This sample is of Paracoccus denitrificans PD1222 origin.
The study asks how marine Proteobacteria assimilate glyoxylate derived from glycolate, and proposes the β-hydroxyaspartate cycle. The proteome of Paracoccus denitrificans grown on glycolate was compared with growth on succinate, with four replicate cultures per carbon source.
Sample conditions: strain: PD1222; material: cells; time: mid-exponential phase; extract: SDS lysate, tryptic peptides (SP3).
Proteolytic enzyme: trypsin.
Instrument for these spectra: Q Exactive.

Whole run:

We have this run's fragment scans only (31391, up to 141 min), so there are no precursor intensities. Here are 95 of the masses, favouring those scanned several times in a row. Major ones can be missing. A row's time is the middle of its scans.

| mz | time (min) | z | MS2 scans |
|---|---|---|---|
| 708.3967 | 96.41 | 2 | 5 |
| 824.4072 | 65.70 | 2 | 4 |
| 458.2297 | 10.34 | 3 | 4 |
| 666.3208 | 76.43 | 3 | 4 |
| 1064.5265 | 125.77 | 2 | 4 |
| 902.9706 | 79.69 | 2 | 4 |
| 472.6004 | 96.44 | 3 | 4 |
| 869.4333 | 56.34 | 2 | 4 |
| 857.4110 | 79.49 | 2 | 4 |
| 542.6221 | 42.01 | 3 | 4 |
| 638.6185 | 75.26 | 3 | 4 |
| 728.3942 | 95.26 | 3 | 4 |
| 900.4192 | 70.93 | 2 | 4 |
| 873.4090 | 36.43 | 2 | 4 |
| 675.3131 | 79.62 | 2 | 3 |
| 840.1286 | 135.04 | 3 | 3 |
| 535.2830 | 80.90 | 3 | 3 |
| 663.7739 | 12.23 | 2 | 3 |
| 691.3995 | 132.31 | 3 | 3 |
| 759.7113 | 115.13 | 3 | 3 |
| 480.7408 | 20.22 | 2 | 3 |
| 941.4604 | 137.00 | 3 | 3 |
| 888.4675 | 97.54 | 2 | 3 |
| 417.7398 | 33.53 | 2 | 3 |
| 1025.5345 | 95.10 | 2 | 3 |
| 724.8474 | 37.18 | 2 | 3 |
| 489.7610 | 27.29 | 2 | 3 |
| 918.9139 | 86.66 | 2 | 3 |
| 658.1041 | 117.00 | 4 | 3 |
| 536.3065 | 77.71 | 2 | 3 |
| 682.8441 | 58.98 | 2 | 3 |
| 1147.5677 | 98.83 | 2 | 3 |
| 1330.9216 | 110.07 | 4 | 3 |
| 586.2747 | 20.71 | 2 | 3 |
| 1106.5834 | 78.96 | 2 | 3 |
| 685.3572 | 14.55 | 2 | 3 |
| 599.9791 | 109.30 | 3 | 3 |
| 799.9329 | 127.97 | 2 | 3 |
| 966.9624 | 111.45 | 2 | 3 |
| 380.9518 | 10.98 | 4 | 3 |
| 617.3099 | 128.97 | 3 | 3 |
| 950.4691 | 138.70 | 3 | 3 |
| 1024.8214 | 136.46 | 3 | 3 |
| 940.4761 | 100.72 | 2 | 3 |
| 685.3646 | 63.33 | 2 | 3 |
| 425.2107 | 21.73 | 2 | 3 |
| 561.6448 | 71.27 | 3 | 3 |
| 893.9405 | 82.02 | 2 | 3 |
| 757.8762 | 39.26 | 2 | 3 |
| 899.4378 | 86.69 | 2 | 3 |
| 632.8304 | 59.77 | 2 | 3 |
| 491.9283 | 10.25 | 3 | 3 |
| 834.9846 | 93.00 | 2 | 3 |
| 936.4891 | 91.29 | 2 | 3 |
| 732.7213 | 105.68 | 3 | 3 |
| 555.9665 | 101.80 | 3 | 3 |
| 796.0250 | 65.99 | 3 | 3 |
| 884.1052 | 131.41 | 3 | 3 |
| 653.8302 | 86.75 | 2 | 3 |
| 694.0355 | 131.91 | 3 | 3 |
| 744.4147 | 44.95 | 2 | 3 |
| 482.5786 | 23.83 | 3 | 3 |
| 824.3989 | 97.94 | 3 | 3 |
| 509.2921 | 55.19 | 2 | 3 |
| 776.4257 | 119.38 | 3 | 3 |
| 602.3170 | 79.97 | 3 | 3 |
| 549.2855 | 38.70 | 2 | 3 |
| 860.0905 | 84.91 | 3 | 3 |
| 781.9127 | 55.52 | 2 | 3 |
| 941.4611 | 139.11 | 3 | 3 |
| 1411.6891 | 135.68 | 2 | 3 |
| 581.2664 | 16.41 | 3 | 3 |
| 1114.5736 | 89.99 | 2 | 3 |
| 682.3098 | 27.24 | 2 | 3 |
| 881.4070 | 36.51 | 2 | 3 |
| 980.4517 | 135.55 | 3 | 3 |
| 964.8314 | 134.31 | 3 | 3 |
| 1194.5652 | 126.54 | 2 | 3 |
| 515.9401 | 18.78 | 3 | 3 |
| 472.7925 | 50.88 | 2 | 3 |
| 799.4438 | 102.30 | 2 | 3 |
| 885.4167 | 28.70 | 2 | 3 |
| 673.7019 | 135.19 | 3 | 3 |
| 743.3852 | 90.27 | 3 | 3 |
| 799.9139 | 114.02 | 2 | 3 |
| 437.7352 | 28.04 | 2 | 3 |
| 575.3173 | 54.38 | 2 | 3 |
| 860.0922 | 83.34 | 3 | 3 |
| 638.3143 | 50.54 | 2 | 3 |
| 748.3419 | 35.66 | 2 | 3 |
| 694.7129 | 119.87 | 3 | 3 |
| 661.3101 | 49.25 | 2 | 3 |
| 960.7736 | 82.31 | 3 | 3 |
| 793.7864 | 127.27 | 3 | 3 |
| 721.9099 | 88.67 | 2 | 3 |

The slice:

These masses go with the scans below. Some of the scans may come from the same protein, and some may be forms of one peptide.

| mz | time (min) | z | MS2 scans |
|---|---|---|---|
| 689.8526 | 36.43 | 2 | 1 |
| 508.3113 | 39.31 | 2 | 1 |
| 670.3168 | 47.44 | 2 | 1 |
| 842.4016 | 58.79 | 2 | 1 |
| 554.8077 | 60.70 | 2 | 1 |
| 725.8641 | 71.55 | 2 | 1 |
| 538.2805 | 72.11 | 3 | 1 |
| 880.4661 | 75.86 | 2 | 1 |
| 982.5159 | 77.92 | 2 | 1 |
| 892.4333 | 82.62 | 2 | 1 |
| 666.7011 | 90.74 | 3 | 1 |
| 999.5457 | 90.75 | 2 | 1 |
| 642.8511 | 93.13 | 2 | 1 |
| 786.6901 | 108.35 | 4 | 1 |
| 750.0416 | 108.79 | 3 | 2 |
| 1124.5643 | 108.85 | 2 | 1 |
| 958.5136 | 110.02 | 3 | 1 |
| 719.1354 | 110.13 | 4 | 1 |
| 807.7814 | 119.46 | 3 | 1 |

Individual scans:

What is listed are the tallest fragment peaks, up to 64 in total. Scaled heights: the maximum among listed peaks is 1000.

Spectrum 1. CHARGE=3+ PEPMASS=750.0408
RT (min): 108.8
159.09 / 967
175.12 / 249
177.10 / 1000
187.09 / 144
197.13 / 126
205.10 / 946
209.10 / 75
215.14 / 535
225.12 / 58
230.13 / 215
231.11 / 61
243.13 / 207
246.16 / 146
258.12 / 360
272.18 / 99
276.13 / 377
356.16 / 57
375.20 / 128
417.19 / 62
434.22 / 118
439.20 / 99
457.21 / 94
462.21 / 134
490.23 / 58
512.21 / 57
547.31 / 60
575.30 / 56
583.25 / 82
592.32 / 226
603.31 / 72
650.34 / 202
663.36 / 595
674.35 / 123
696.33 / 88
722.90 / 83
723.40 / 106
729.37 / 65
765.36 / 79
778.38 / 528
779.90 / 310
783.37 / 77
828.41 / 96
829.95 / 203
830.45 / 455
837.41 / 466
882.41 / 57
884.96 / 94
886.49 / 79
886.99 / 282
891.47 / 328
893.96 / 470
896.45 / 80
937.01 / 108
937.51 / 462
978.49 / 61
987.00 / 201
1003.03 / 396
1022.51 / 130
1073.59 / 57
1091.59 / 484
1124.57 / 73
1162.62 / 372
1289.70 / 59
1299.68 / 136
Peak identities: 159.09 (immonium W), 175.12 (y1), 177.10 (a2), 187.09 (b2-H2O), 205.10 (b2), 209.10 (int. HA), 258.12 (b3-H2O), 276.13 (b3), 434.22 (a4), 462.21 (b4), 547.31 (a5), 575.30 (b5), 592.32 (y5), 650.34 (y12^2+), 663.36 (y6), 729.37 (y14^2+), 778.38 (y7), 779.90 (y15^2+), 828.41 (y16-H2O^2+), 837.41 (y16^2+), 884.96 (y17-H2O^2+), 891.47 (y8), 893.96 (y17^2+), 978.49 (y18-NH3^2+), 987.00 (y18^2+), 1022.51 (y19^2+), 1091.59 (y10), 1162.62 (y11), 1299.68 (y12)
Assignment: GFAWLDTGTHASLLDAGNFVR
Confidence: 0.99
Likely co-fragmented peptide: EIMTLVDRPLIQYAIDEAR/3 at m/z 749.40, with 243.13 (b2), 246.16 (y2), 375.20 (y3), 490.23 (y4), 603.31 (y5), 674.35 (y6)

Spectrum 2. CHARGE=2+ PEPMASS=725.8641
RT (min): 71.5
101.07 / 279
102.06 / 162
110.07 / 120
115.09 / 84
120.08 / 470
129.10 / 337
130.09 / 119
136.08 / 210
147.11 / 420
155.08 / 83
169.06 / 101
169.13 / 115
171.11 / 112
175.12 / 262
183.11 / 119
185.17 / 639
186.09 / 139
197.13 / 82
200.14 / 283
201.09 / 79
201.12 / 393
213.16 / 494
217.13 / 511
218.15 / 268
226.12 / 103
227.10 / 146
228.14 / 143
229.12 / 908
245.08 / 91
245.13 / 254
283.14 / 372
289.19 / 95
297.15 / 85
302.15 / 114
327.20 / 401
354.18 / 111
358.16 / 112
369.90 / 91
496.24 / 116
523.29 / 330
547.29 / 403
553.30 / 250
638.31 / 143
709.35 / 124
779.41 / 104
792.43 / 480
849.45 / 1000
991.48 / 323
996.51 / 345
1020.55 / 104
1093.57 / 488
Peak identities: 102.06 (immonium E), 120.08 (immonium F), 129.10 (y1-H2O), 130.09 (y1-NH3), 147.11 (y1), 155.08 (int. GP), 200.14 (y2-H2O), 201.12 (a2), 217.13 (int. PF-CO), 218.15 (y2), 226.12 (int. GPA), 227.10 (int. EP), 229.12 (b2), 245.08 (int. DE), 245.13 (int. PF), 302.15 (int. PFG), 358.16 (b3), 547.29 (y11^2+), 553.30 (y5), 792.43 (y8), 849.45 (y9), 996.51 (y10), 1093.57 (y11)
Assignment: LDEPFGPAASTFAK
Confidence: 0.99

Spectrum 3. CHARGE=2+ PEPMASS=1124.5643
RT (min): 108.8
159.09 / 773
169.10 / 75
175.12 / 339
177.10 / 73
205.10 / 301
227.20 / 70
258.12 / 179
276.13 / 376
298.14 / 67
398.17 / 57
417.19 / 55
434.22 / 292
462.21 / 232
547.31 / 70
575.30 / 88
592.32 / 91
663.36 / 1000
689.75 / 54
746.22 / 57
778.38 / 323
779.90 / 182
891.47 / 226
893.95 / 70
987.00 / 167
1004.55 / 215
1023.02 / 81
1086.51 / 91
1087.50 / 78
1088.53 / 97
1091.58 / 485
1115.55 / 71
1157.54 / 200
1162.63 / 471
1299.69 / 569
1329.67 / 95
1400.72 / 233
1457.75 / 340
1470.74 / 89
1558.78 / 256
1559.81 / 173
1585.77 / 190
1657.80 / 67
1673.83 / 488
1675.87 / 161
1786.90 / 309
The same neutral mass as scan 1, in a different charge state and at about the same time. The peaks in common include that scan's y7, y8, y10, y11, y12, y15^2+, y17^2+ and y18^2+.
Peak identities: 159.09 (immonium W), 175.12 (y1), 177.10 (a2), 205.10 (b2), 258.12 (b3-H2O), 276.13 (b3), 434.22 (a4), 462.21 (b4), 547.31 (a5), 575.30 (b5), 592.32 (y5), 663.36 (y6), 778.38 (y7), 779.90 (y15^2+), 891.47 (y8), 893.95 (y17^2+), 987.00 (y18^2+), 1004.55 (y9), 1086.51 (b10), 1091.58 (y10), 1115.55 (prec-H2O^2+), 1157.54 (b11), 1162.63 (y11), 1299.69 (y12), 1400.72 (y13), 1457.75 (y14), 1470.74 (b14), 1558.78 (y15), 1585.77 (b15), 1673.83 (y16), 1786.90 (y17)
Assignment: GFAWLDTGTHASLLDAGNFVR
Confidence: 0.99

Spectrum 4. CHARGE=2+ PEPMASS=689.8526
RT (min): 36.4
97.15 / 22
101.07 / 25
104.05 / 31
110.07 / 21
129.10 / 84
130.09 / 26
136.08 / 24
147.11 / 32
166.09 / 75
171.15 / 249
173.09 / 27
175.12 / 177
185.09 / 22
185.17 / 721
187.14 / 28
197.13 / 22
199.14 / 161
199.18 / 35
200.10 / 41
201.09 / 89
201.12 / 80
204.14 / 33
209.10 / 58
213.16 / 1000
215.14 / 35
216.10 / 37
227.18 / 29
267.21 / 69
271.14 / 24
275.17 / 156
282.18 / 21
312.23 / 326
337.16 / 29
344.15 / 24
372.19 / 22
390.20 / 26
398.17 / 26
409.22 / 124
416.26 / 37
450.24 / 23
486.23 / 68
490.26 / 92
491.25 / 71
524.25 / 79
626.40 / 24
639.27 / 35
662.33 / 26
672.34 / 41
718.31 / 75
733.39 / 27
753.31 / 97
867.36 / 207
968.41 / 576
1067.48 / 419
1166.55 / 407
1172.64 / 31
Peak identities: 136.08 (immonium Y), 171.15 (int. VV-CO), 175.12 (y1), 185.17 (a2), 199.14 (int. VV), 201.12 (int. VT), 213.16 (b2), 216.10 (int. TN), 312.23 (b3), 409.22 (y3), 524.25 (y4), 639.27 (y5), 753.31 (y6), 867.36 (y7), 968.41 (y8), 1067.48 (y9), 1166.55 (y10)
Assignment: IVVVTNNDDAYR
Confidence: 0.99

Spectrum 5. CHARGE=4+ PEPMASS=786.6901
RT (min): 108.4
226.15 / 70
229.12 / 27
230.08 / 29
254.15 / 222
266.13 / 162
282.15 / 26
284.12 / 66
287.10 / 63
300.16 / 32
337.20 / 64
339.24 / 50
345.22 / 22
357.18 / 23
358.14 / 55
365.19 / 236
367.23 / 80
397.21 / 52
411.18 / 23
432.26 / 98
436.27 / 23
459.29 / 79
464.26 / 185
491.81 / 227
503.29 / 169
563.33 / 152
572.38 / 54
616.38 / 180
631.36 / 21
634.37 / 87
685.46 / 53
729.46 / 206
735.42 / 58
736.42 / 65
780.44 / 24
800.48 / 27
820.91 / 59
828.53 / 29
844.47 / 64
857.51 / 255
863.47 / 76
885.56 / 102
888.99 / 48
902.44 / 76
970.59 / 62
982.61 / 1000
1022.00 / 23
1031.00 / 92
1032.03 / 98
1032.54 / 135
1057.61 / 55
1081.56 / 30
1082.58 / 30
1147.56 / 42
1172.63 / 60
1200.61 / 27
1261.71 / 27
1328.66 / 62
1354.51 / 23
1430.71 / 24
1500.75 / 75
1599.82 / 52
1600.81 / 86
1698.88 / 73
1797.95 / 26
Peak identities: 230.08 (int. ND), 254.15 (int. VPG), 266.13 (b3), 287.10 (int. GND), 337.20 (a4), 345.22 (y3), 358.14 (int. AGND), 365.19 (b4), 367.23 (int. PGVI), 432.26 (y4), 436.27 (a5), 464.26 (b5), 491.81 (y10^2+), 503.29 (y5), 563.33 (b6), 616.38 (y6), 631.36 (b13^2+), 634.37 (b7), 729.46 (y7), 735.42 (b8), 736.42 (b15^2+), 828.53 (y8), 844.47 (b17-H2O^2+), 863.47 (b10), 885.56 (y9), 888.99 (b18^2+), 982.61 (y10), 1032.03 (b21^2+), 1032.54 (b21^2+ M+1), 1081.56 (b22^2+), 1261.71 (b13)
Assignment: AGHVVVATGALERPLSFAGNDVPGVILASAVR
Confidence: 0.99

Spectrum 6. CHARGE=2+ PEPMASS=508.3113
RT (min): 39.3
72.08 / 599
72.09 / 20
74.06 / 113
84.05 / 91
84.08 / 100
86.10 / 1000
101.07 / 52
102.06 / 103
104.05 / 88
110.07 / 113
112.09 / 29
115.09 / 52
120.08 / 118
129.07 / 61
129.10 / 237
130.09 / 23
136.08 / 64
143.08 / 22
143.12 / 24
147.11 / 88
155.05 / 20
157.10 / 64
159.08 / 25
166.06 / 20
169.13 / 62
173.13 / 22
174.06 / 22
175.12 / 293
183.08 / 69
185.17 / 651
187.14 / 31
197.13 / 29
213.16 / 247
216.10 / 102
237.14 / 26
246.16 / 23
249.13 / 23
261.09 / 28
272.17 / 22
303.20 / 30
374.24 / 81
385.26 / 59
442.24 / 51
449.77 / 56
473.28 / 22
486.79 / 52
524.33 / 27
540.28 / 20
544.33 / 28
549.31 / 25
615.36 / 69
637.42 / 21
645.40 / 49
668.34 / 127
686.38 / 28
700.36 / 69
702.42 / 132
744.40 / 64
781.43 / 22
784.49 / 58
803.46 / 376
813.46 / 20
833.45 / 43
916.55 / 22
Peak identities: 72.08 (immonium V), 74.06 (immonium T), 84.08 (immonium K-NH3), 86.10 (immonium L/I), 101.07 (int. AG-CO), 129.07 (int. AG), 129.10 (y1-H2O), 130.09 (y1-NH3), 147.11 (y1), 157.10 (int. GV), 159.08 (int. TG), 185.17 (a2), 213.16 (b2), 216.10 (int. GSA), 303.20 (y3), 374.24 (y4), 449.77 (y10-H2O^2+), 645.40 (y7), 702.42 (y8), 803.46 (y9), 916.55 (y10)
Assignment: VLTGSAIAGVK
Confidence: 0.99

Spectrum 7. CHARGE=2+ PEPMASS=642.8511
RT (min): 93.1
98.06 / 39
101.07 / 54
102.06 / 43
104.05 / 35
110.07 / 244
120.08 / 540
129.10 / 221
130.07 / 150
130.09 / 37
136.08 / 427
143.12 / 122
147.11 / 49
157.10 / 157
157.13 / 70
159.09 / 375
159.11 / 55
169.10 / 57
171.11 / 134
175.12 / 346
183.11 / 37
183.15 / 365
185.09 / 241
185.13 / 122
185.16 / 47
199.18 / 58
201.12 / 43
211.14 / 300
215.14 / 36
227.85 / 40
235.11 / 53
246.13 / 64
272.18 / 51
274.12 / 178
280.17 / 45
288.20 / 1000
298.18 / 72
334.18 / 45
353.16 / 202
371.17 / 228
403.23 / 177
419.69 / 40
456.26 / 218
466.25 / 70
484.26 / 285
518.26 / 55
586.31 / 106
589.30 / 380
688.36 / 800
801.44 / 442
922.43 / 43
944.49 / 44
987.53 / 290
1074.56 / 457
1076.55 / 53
Peak identities: 143.12 (int. VA-CO), 157.10 (int. PS-CO), 159.09 (immonium W), 171.11 (int. VA), 175.12 (y1), 183.15 (a2), 185.09 (int. PS), 211.14 (b2), 246.13 (int. SW-CO), 274.12 (int. SW), 280.17 (b3-H2O), 288.20 (y2), 298.18 (b3), 353.16 (int. PSW-H2O), 371.17 (int. PSW), 403.23 (y3), 456.26 (a4), 466.25 (b4-H2O), 484.26 (b4), 518.26 (y4), 586.31 (y10^2+), 589.30 (y5), 688.36 (y6), 801.44 (y7), 987.53 (y8), 1074.56 (y9)
Assignment: LPSWLVADDLR
Confidence: 0.99

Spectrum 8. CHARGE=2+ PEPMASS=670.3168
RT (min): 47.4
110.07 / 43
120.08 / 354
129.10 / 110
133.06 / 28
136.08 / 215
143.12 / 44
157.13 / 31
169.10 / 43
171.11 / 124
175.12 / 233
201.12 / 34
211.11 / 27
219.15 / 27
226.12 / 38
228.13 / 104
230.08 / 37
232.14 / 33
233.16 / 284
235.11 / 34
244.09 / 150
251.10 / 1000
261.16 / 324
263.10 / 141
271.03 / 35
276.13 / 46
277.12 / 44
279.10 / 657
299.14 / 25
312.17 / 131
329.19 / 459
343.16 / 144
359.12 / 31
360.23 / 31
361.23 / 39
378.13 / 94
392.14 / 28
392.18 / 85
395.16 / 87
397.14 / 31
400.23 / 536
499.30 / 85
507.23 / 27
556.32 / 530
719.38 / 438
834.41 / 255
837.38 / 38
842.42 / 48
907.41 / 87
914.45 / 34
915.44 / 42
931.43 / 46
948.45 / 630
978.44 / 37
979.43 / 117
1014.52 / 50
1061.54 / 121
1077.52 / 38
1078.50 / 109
Peak identities: 136.08 (immonium Y), 143.12 (int. VA-CO), 169.10 (int. AP), 171.11 (int. VA), 175.12 (y1), 226.12 (int. APG), 228.13 (int. IN), 230.08 (int. ND), 232.14 (y2), 251.10 (a2), 279.10 (b2), 312.17 (y3-NH3), 329.19 (y3), 343.16 (int. IND), 392.18 (b3), 400.23 (y4), 499.30 (y5), 556.32 (y6), 719.38 (y7), 834.41 (y8), 931.43 (y9-NH3), 948.45 (y9), 1061.54 (y10)
Assignment: DYINDYGVAPGR
Confidence: 0.99

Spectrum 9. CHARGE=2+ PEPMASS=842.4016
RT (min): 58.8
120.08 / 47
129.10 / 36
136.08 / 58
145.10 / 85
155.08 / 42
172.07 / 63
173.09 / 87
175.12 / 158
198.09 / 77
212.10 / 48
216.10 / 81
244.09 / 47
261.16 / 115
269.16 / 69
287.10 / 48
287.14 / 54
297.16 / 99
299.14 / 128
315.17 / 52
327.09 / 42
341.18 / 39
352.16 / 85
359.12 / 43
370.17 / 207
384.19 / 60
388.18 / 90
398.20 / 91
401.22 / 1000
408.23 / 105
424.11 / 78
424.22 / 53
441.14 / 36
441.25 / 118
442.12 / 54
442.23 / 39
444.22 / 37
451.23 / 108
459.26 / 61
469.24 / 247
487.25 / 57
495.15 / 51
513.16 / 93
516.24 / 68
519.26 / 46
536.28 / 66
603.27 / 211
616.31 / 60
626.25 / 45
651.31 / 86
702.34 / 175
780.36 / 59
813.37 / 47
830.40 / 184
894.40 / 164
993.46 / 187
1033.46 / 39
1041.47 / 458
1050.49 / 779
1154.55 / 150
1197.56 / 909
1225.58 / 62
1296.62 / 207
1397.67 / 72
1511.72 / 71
Peak identities: 120.08 (immonium F), 136.08 (immonium Y), 145.10 (a2), 155.08 (b2-H2O), 173.09 (b2), 175.12 (y1), 198.09 (int. TGG-H2O), 212.10 (b3-H2O), 216.10 (int. TGG), 287.14 (b4), 297.16 (int. QVS-H2O), 315.17 (int. QVS), 370.17 (b5-H2O), 384.19 (y3-NH3), 388.18 (b5), 401.22 (y3), 459.26 (a6), 469.24 (b6-H2O), 487.25 (b6), 516.24 (y4), 603.27 (y5), 616.31 (b7-H2O), 702.34 (y6), 813.37 (y7-NH3), 830.40 (y7), 993.46 (y8), 1033.46 (y9-NH3), 1050.49 (y9), 1197.56 (y10), 1296.62 (y11), 1397.67 (y12), 1511.72 (y14)
Assignment: ATGGTVFGYQVSDPER
Confidence: 0.99

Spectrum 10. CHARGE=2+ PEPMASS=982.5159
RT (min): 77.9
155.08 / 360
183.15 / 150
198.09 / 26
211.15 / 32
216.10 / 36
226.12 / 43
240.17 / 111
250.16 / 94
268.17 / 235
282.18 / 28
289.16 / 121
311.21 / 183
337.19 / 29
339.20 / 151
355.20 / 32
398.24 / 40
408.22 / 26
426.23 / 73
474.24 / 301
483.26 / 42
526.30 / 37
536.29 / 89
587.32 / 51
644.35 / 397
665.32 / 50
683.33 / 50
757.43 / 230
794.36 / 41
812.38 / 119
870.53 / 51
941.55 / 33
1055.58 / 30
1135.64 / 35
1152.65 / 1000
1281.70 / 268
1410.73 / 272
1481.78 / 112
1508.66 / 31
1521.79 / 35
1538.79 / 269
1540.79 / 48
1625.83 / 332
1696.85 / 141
Peak identities: 155.08 (b2), 183.15 (int. PI-CO), 198.09 (int. ASG-H2O), 211.15 (int. PI), 216.10 (int. ASG), 240.17 (a3), 250.16 (b3-H2O), 268.17 (b3), 282.18 (int. PIA), 289.16 (y3), 311.21 (a4), 339.20 (b4), 398.24 (a5), 408.22 (b5-H2O), 426.23 (b5), 474.24 (y5), 483.26 (b6), 536.29 (b7-H2O), 587.32 (y6), 644.35 (y7), 665.32 (b8-H2O), 683.33 (b8), 757.43 (y8), 794.36 (b9-H2O), 812.38 (b9), 870.53 (y9), 941.55 (y10), 1055.58 (y11), 1135.64 (y12-NH3), 1152.65 (y12), 1281.70 (y13), 1410.73 (y14), 1481.78 (y15), 1521.79 (y16-NH3), 1538.79 (y16), 1625.83 (y17), 1696.85 (y18)
Assignment: GPIASGAEEPNALLGLGQGGR
Confidence: 0.99

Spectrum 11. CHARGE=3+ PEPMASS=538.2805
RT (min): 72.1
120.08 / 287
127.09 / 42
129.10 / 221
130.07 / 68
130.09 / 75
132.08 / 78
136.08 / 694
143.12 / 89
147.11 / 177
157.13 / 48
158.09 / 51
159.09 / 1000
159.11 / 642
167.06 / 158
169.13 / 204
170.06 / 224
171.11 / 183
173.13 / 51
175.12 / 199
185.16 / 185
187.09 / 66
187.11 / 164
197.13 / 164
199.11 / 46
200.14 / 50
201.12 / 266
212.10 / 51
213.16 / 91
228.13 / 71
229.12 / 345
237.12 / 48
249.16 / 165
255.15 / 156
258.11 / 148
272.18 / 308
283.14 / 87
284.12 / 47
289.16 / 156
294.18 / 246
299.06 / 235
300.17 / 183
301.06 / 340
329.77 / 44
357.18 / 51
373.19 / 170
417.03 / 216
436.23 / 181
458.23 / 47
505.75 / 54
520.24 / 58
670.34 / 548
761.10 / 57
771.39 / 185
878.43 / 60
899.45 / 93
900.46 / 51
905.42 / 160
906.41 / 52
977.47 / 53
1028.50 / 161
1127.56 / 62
Peak identities: 120.08 (immonium F), 158.09 (y1-NH3), 159.09 (immonium W), 159.11 (a2), 175.12 (y1), 187.11 (b2), 289.16 (y3), 357.18 (int. VEQ), 373.19 (b3), 436.23 (y4), 458.23 (int. VEQT), 670.34 (y6), 771.39 (y7), 899.45 (y8), 1028.50 (y9), 1127.56 (y10)
Assignment: SVWLVEQTPHFGGR
Confidence: 0.99

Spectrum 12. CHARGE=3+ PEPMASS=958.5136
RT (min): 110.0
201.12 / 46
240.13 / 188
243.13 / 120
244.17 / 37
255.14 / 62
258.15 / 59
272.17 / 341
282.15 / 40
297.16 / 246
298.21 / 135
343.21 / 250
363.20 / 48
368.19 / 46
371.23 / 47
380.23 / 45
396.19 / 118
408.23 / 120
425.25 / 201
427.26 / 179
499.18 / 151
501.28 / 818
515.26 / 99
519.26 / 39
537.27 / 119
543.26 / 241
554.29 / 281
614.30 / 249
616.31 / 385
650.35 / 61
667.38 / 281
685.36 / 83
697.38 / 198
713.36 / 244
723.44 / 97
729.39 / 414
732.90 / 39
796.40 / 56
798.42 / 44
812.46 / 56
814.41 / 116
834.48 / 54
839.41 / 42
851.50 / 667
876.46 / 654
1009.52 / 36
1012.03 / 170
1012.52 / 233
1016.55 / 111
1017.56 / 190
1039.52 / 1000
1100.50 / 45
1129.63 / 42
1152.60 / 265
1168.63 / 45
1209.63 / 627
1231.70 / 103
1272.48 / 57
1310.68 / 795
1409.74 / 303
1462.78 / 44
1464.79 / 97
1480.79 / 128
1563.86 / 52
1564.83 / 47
Peak identities: 201.12 (int. VT), 240.13 (int. EK-H2O), 243.13 (int. IE), 255.14 (y2-NH3), 258.15 (int. EK), 272.17 (y2), 282.15 (int. PPS), 297.16 (int. PAQ), 298.21 (b3), 343.21 (y3), 371.23 (int. IEK), 396.19 (int. PPSN), 425.25 (int. KPAQ), 427.26 (b4), 501.28 (y5), 543.26 (int. PPSNF), 614.30 (int. PPSNFA), 616.31 (y6), 697.38 (b13^2+), 723.44 (b7), 729.39 (y7), 732.90 (b14^2+), 834.48 (b8-NH3), 851.50 (b8), 876.46 (y8), 1012.03 (y19^2+), 1012.52 (y19^2+ M+1), 1039.52 (y9), 1129.63 (b21^2+), 1152.60 (y10), 1209.63 (y11), 1310.68 (y12), 1409.74 (y13), 1462.78 (y14-H2O), 1464.79 (b14), 1480.79 (y14), 1563.86 (b15)
Assignment: AIIEKPAQPPSNFAVTGLYFLDGTAPR
Confidence: 0.99

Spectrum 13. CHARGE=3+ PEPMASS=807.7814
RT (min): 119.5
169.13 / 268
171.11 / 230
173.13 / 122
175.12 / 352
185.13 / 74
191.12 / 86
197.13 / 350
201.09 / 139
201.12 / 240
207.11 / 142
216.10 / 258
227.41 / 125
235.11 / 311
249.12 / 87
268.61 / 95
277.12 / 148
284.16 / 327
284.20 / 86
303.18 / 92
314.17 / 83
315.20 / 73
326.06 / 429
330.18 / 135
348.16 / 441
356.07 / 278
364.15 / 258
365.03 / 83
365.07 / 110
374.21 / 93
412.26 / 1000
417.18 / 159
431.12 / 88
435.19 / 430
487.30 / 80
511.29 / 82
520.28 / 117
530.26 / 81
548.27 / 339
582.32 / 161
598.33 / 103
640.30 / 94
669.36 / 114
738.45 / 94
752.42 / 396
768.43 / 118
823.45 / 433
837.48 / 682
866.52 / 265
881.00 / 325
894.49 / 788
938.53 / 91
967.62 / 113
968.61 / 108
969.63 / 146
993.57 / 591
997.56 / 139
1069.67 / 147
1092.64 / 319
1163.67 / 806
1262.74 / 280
Peak identities: 169.13 (int. PV-CO), 171.11 (int. VA), 173.13 (a2), 175.12 (y1), 185.13 (int. AL), 197.13 (int. PV), 201.09 (int. EA), 201.12 (b2), 207.11 (int. SF-CO), 216.10 (int. SQ), 235.11 (int. SF), 249.12 (int. FE-CO), 277.12 (int. FE), 284.16 (int. SPV), 303.18 (y3), 314.17 (int. EAL), 330.18 (b3-H2O), 348.16 (int. FEA), 364.15 (int. SFE), 374.21 (y4), 435.19 (int. SFEA), 487.30 (y5), 511.29 (int. PVSQV), 520.28 (a5), 530.26 (b5-H2O), 548.27 (b5), 582.32 (y13^2+), 752.42 (y8), 823.45 (y9), 837.48 (y18^2+), 881.00 (y19^2+), 894.49 (y10), 993.57 (y11), 1092.64 (y12), 1163.67 (y13), 1262.74 (y14)
Assignment: ISFEALSPVSQVAVVAAGHALAAGR
Confidence: 0.99

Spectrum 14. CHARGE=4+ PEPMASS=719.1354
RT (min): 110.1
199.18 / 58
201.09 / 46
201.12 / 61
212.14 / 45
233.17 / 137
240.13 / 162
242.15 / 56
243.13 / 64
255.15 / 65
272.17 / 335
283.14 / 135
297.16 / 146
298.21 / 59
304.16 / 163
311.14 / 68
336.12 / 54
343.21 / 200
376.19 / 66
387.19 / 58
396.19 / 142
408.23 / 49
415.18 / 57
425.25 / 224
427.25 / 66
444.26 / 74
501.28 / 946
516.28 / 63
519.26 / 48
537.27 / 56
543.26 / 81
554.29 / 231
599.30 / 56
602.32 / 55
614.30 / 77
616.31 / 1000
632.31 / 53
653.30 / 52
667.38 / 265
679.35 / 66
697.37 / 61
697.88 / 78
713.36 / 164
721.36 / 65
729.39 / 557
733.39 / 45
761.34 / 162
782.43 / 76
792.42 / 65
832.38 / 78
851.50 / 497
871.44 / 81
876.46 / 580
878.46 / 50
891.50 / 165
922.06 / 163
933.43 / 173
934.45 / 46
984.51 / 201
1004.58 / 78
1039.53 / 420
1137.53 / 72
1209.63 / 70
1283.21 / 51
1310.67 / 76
Same neutral mass as scan 12, in a different charge state and at about the same time. Recurring here: scan 12's y3, y5, y6, y7, y8, y9, y11 and y12.
Peak identities: 201.12 (int. VT), 243.13 (int. IE), 255.15 (y2-NH3), 272.17 (y2), 283.14 (int. YF-CO), 297.16 (int. PAQ), 298.21 (b3), 311.14 (int. YF), 343.21 (y3), 376.19 (int. FLD), 387.19 (int. LDGT), 396.19 (int. PPSN), 425.25 (int. KPAQ), 427.25 (b4), 444.26 (y4), 501.28 (y5), 543.26 (int. PPSNF), 614.30 (int. PPSNFA), 616.31 (y6), 697.37 (b13^2+), 729.39 (y7), 782.43 (b15^2+), 851.50 (b8), 871.44 (y16^2+), 876.46 (y8), 1039.53 (y9), 1209.63 (y11), 1310.67 (y12)
Assignment: AIIEKPAQPPSNFAVTGLYFLDGTAPR
Confidence: 0.99

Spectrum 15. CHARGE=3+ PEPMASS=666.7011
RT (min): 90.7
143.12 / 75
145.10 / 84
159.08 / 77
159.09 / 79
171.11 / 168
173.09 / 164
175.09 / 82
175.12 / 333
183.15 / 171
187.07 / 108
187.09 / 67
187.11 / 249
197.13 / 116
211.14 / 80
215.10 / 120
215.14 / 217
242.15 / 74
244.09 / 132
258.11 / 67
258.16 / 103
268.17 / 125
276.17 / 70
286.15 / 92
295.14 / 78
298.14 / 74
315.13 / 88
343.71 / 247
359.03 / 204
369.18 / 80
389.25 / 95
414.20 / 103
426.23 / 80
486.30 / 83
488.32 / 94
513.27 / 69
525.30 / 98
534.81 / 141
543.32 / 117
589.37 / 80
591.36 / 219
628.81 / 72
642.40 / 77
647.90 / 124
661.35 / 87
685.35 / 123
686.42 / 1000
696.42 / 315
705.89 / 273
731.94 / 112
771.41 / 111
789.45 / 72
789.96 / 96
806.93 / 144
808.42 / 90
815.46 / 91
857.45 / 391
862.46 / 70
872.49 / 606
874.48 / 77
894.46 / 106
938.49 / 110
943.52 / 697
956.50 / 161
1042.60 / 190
Peak identities: 143.12 (int. AV-CO), 145.10 (a2), 159.08 (int. SA), 171.11 (int. AV), 173.09 (b2), 175.12 (y1), 187.07 (int. GE), 187.11 (int. VD-CO), 197.13 (int. TL-H2O), 215.10 (int. VD), 215.14 (int. TL), 242.15 (int. AVA), 244.09 (int. DQ), 258.11 (int. AGE), 258.16 (y2-H2O), 268.17 (b3-H2O), 276.17 (y2), 315.13 (int. DQA), 343.71 (y6^2+), 389.25 (y3), 414.20 (int. VDQA), 426.23 (b5-H2O), 488.32 (y4), 525.30 (b6-H2O), 543.32 (b6), 589.37 (y5), 686.42 (y6), 815.46 (y7), 872.49 (y8), 938.49 (b10-H2O), 943.52 (y9), 956.50 (b10), 1042.60 (y10)
Assignment: ATLSAVVDQAVAGEPTVITR
Confidence: 0.99

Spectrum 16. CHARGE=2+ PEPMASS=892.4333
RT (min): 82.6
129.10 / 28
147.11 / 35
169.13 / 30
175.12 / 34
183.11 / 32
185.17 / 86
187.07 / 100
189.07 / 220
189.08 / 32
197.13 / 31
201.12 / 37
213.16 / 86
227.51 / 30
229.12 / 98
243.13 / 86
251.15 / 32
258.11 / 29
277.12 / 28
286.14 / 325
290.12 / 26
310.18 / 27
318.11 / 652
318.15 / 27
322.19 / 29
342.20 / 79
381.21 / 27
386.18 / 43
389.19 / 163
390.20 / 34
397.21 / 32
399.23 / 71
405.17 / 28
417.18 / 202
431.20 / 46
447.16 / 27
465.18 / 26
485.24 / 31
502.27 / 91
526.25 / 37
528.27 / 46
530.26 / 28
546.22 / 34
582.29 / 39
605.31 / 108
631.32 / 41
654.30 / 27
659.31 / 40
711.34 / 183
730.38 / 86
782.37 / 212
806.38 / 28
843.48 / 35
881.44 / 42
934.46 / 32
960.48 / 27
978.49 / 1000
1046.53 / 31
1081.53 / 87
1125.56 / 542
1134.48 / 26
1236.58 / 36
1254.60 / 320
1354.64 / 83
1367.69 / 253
Peak identities: 129.10 (y1-H2O), 147.11 (y1), 169.13 (int. PV-CO), 185.17 (int. VL-CO), 187.07 (int. GE), 189.07 (b2), 197.13 (int. PV), 201.12 (int. EV-CO), 213.16 (int. VL), 229.12 (int. EV), 243.13 (int. LE), 258.11 (int. QE), 277.12 (int. EF), 286.14 (int. GEV), 290.12 (a3), 310.18 (y2), 318.11 (b3), 342.20 (int. EVL), 389.19 (a4), 390.20 (int. LEF), 397.21 (y3), 399.23 (int. GEVL), 417.18 (b4), 502.27 (a5), 526.25 (y4), 530.26 (b5), 582.29 (int. PVAGQE), 631.32 (a6), 654.30 (y5), 659.31 (b6), 711.34 (y6), 782.37 (y7), 806.38 (b7), 881.44 (y8), 960.48 (y9-H2O), 978.49 (y9), 1125.56 (y10), 1236.58 (y11-H2O), 1254.60 (y11), 1367.69 (y12)
Assignment: MGEVLEFPVAGQESYK
Confidence: 0.99

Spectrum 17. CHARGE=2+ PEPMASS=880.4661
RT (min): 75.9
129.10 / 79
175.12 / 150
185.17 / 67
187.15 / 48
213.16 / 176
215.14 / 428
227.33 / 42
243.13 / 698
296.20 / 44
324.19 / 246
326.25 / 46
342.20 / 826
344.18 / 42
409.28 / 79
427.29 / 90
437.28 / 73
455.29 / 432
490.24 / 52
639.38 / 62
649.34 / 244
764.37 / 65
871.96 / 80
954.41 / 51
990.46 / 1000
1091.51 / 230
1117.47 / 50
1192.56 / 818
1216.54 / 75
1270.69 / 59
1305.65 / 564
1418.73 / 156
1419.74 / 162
Peak identities: 175.12 (y1), 185.17 (int. IV-CO), 213.16 (int. IV), 215.14 (a2), 243.13 (b2), 324.19 (b3-H2O), 326.25 (int. IVI), 342.20 (b3), 427.29 (a4), 437.28 (b4-H2O), 455.29 (b4), 649.34 (y5), 764.37 (y6), 990.46 (y8), 1091.51 (y9), 1192.56 (y10), 1305.65 (y11), 1418.73 (y12), 1419.74 (y12 M+1)
Assignment: EIVIITTPEDQAQFR
Confidence: 0.99

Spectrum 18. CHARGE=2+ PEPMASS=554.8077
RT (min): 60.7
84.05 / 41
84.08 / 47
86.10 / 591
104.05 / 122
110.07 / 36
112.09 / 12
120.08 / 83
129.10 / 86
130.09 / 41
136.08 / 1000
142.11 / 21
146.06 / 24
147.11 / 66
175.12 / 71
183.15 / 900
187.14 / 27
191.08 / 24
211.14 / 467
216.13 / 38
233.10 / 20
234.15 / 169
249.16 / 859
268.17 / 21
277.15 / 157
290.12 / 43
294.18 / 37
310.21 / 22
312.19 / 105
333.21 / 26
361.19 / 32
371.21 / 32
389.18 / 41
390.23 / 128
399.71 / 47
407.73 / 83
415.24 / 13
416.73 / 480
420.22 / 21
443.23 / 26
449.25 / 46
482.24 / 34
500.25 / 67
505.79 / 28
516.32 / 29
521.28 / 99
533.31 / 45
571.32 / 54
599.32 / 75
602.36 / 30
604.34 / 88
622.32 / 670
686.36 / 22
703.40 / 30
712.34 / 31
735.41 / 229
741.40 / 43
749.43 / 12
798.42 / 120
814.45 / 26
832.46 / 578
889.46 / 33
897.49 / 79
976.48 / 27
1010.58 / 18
Peak identities: 84.08 (immonium K-NH3), 86.10 (immonium L/I), 104.05 (immonium M), 129.10 (y1-H2O), 130.09 (y1-NH3), 136.08 (immonium Y), 147.11 (y1), 183.15 (int. PI-CO), 211.14 (int. PI), 216.13 (y2-H2O), 233.10 (int. TM), 234.15 (y2), 249.16 (a2), 277.15 (b2), 290.12 (int. TMG), 294.18 (int. PIT-H2O), 312.19 (int. PIT), 333.21 (y3), 389.18 (int. TMGV), 390.23 (y4), 407.73 (y8-H2O^2+), 416.73 (y8^2+), 443.23 (int. PITM), 500.25 (int. PITMG), 521.28 (y5), 599.32 (int. PITMGV), 622.32 (y6), 735.41 (y7), 814.45 (y8-H2O), 832.46 (y8)
Assignment: LYPITMGVSK
Confidence: 0.99

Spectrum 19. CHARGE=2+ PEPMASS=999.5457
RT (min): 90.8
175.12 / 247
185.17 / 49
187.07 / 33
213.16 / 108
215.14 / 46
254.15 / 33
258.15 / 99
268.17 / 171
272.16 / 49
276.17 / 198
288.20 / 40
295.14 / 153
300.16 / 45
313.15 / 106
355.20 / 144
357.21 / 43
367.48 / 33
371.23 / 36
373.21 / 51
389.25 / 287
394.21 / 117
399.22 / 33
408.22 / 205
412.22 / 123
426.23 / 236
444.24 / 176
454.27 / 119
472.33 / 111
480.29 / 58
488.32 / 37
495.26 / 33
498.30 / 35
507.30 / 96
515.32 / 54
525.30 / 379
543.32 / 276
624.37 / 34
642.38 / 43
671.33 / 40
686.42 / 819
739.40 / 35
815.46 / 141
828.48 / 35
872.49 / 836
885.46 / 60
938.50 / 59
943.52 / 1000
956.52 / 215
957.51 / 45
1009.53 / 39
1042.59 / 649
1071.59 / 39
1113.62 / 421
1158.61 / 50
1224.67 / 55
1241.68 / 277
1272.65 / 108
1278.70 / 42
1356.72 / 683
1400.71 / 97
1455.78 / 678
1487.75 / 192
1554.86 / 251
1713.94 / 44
The same neutral mass as scan 15, in a different charge state and at about the same time. The peaks in common include scan 15's y2, y3, y4, y6, y7, y8, y9 and y10.
Peak identities: 175.12 (y1), 185.17 (int. VI-CO), 187.07 (int. GE), 213.16 (int. VI), 215.14 (int. TL), 254.15 (int. LSA-H2O), 258.15 (int. SAV), 268.17 (b3-H2O), 272.16 (int. LSA), 276.17 (y2), 355.20 (b4-H2O), 357.21 (int. SAVV), 371.23 (int. LSAV), 373.21 (b4), 389.25 (y3), 426.23 (b5-H2O), 444.24 (b5), 488.32 (y4), 515.32 (a6), 525.30 (b6-H2O), 543.32 (b6), 624.37 (b7-H2O), 642.38 (b7), 686.42 (y6), 739.40 (b8-H2O), 815.46 (y7), 872.49 (y8), 885.46 (b9), 938.50 (b10-H2O), 943.52 (y9), 956.52 (b10), 1042.59 (y10), 1113.62 (y11), 1224.67 (y12-NH3), 1241.68 (y12), 1356.72 (y13), 1455.78 (y14), 1554.86 (y15)
Assignment: ATLSAVVDQAVAGEPTVITR
Confidence: 0.99

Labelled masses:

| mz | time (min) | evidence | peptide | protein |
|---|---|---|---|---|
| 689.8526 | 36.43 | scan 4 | IVVVTNNDDAYR | Sarcosine oxidase, alpha subunit family (A1AZD3) |
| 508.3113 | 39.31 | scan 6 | VLTGSAIAGVK | Sarcosine oxidase, alpha subunit family (A1AZD3) |
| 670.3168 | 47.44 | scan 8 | DYINDYGVAPGR | Sarcosine oxidase, alpha subunit family (A1AZD3) |
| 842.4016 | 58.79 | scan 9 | ATGGTVFGYQVSDPER | Glucose-1-phosphate thymidylyltransferase (A1B3W7) |
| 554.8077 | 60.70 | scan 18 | LYPITMGVSK | Glucose-1-phosphate thymidylyltransferase (A1B3W7) |
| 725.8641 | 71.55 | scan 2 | LDEPFGPAASTFAK | Transcriptional regulator, LysR family (A1BAT2) |
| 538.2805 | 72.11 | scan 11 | SVWLVEQTPHFGGR | Sarcosine oxidase, alpha subunit family (A1AZD3) |
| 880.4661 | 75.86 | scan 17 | EIVIITTPEDQAQFR | Glucose-1-phosphate thymidylyltransferase (A1B3W7) |
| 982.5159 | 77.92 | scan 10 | GPIASGAEEPNALLGLGQGGR | Sarcosine oxidase, alpha subunit family (A1AZD3) |
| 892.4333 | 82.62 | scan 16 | MGEVLEFPVAGQESYK | Sarcosine oxidase, alpha subunit family (A1AZD3) |
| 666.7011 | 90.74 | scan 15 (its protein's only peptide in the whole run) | ATLSAVVDQAVAGEPTVITR | Antitoxin (A1AYB3) (rests on one peptide) |
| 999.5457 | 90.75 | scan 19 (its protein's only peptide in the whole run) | ATLSAVVDQAVAGEPTVITR | Antitoxin (A1AYB3) (rests on one peptide) |
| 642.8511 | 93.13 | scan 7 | LPSWLVADDLR | Transcriptional regulator, LysR family (A1BAT2) |
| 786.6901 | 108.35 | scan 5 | AGHVVVATGALERPLSFAGNDVPGVILASAVR | Sarcosine oxidase, alpha subunit family (A1AZD3) |
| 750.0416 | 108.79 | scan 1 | GFAWLDTGTHASLLDAGNFVR | Glucose-1-phosphate thymidylyltransferase (A1B3W7) |
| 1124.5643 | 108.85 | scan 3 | GFAWLDTGTHASLLDAGNFVR | Glucose-1-phosphate thymidylyltransferase (A1B3W7) |
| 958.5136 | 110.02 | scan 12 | AIIEKPAQPPSNFAVTGLYFLDGTAPR | Glucose-1-phosphate thymidylyltransferase (A1B3W7) |
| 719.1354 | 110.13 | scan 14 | AIIEKPAQPPSNFAVTGLYFLDGTAPR | Glucose-1-phosphate thymidylyltransferase (A1B3W7) |
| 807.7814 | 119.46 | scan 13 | ISFEALSPVSQVAVVAAGHALAAGR | Transcriptional regulator, LysR family (A1BAT2) |

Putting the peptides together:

- Scans 1, 3, 9, 12, 14, 17 and 18: 5 peptides of Glucose-1-phosphate thymidylyltransferase (Pden_2119, A1B3W7). These scans cover residues 24-33, 58-72, 137-152, 166-192 and 228-248 of its 300 residues.
- Scans 2, 7 and 13: 3 peptides of Transcriptional regulator, LysR family (Pden_4563, A1BAT2). These scans cover residues 160-184, 240-250 and 278-291 of its 303 residues.
- Scans 4, 5, 6, 8, 10, 11 and 16: 7 peptides of Sarcosine oxidase, alpha subunit family (Pden_0515, A1AZD3). These scans cover residues 62-82, 197-210, 277-320, 322-333, 370-380 and 944-959 of its 977 residues.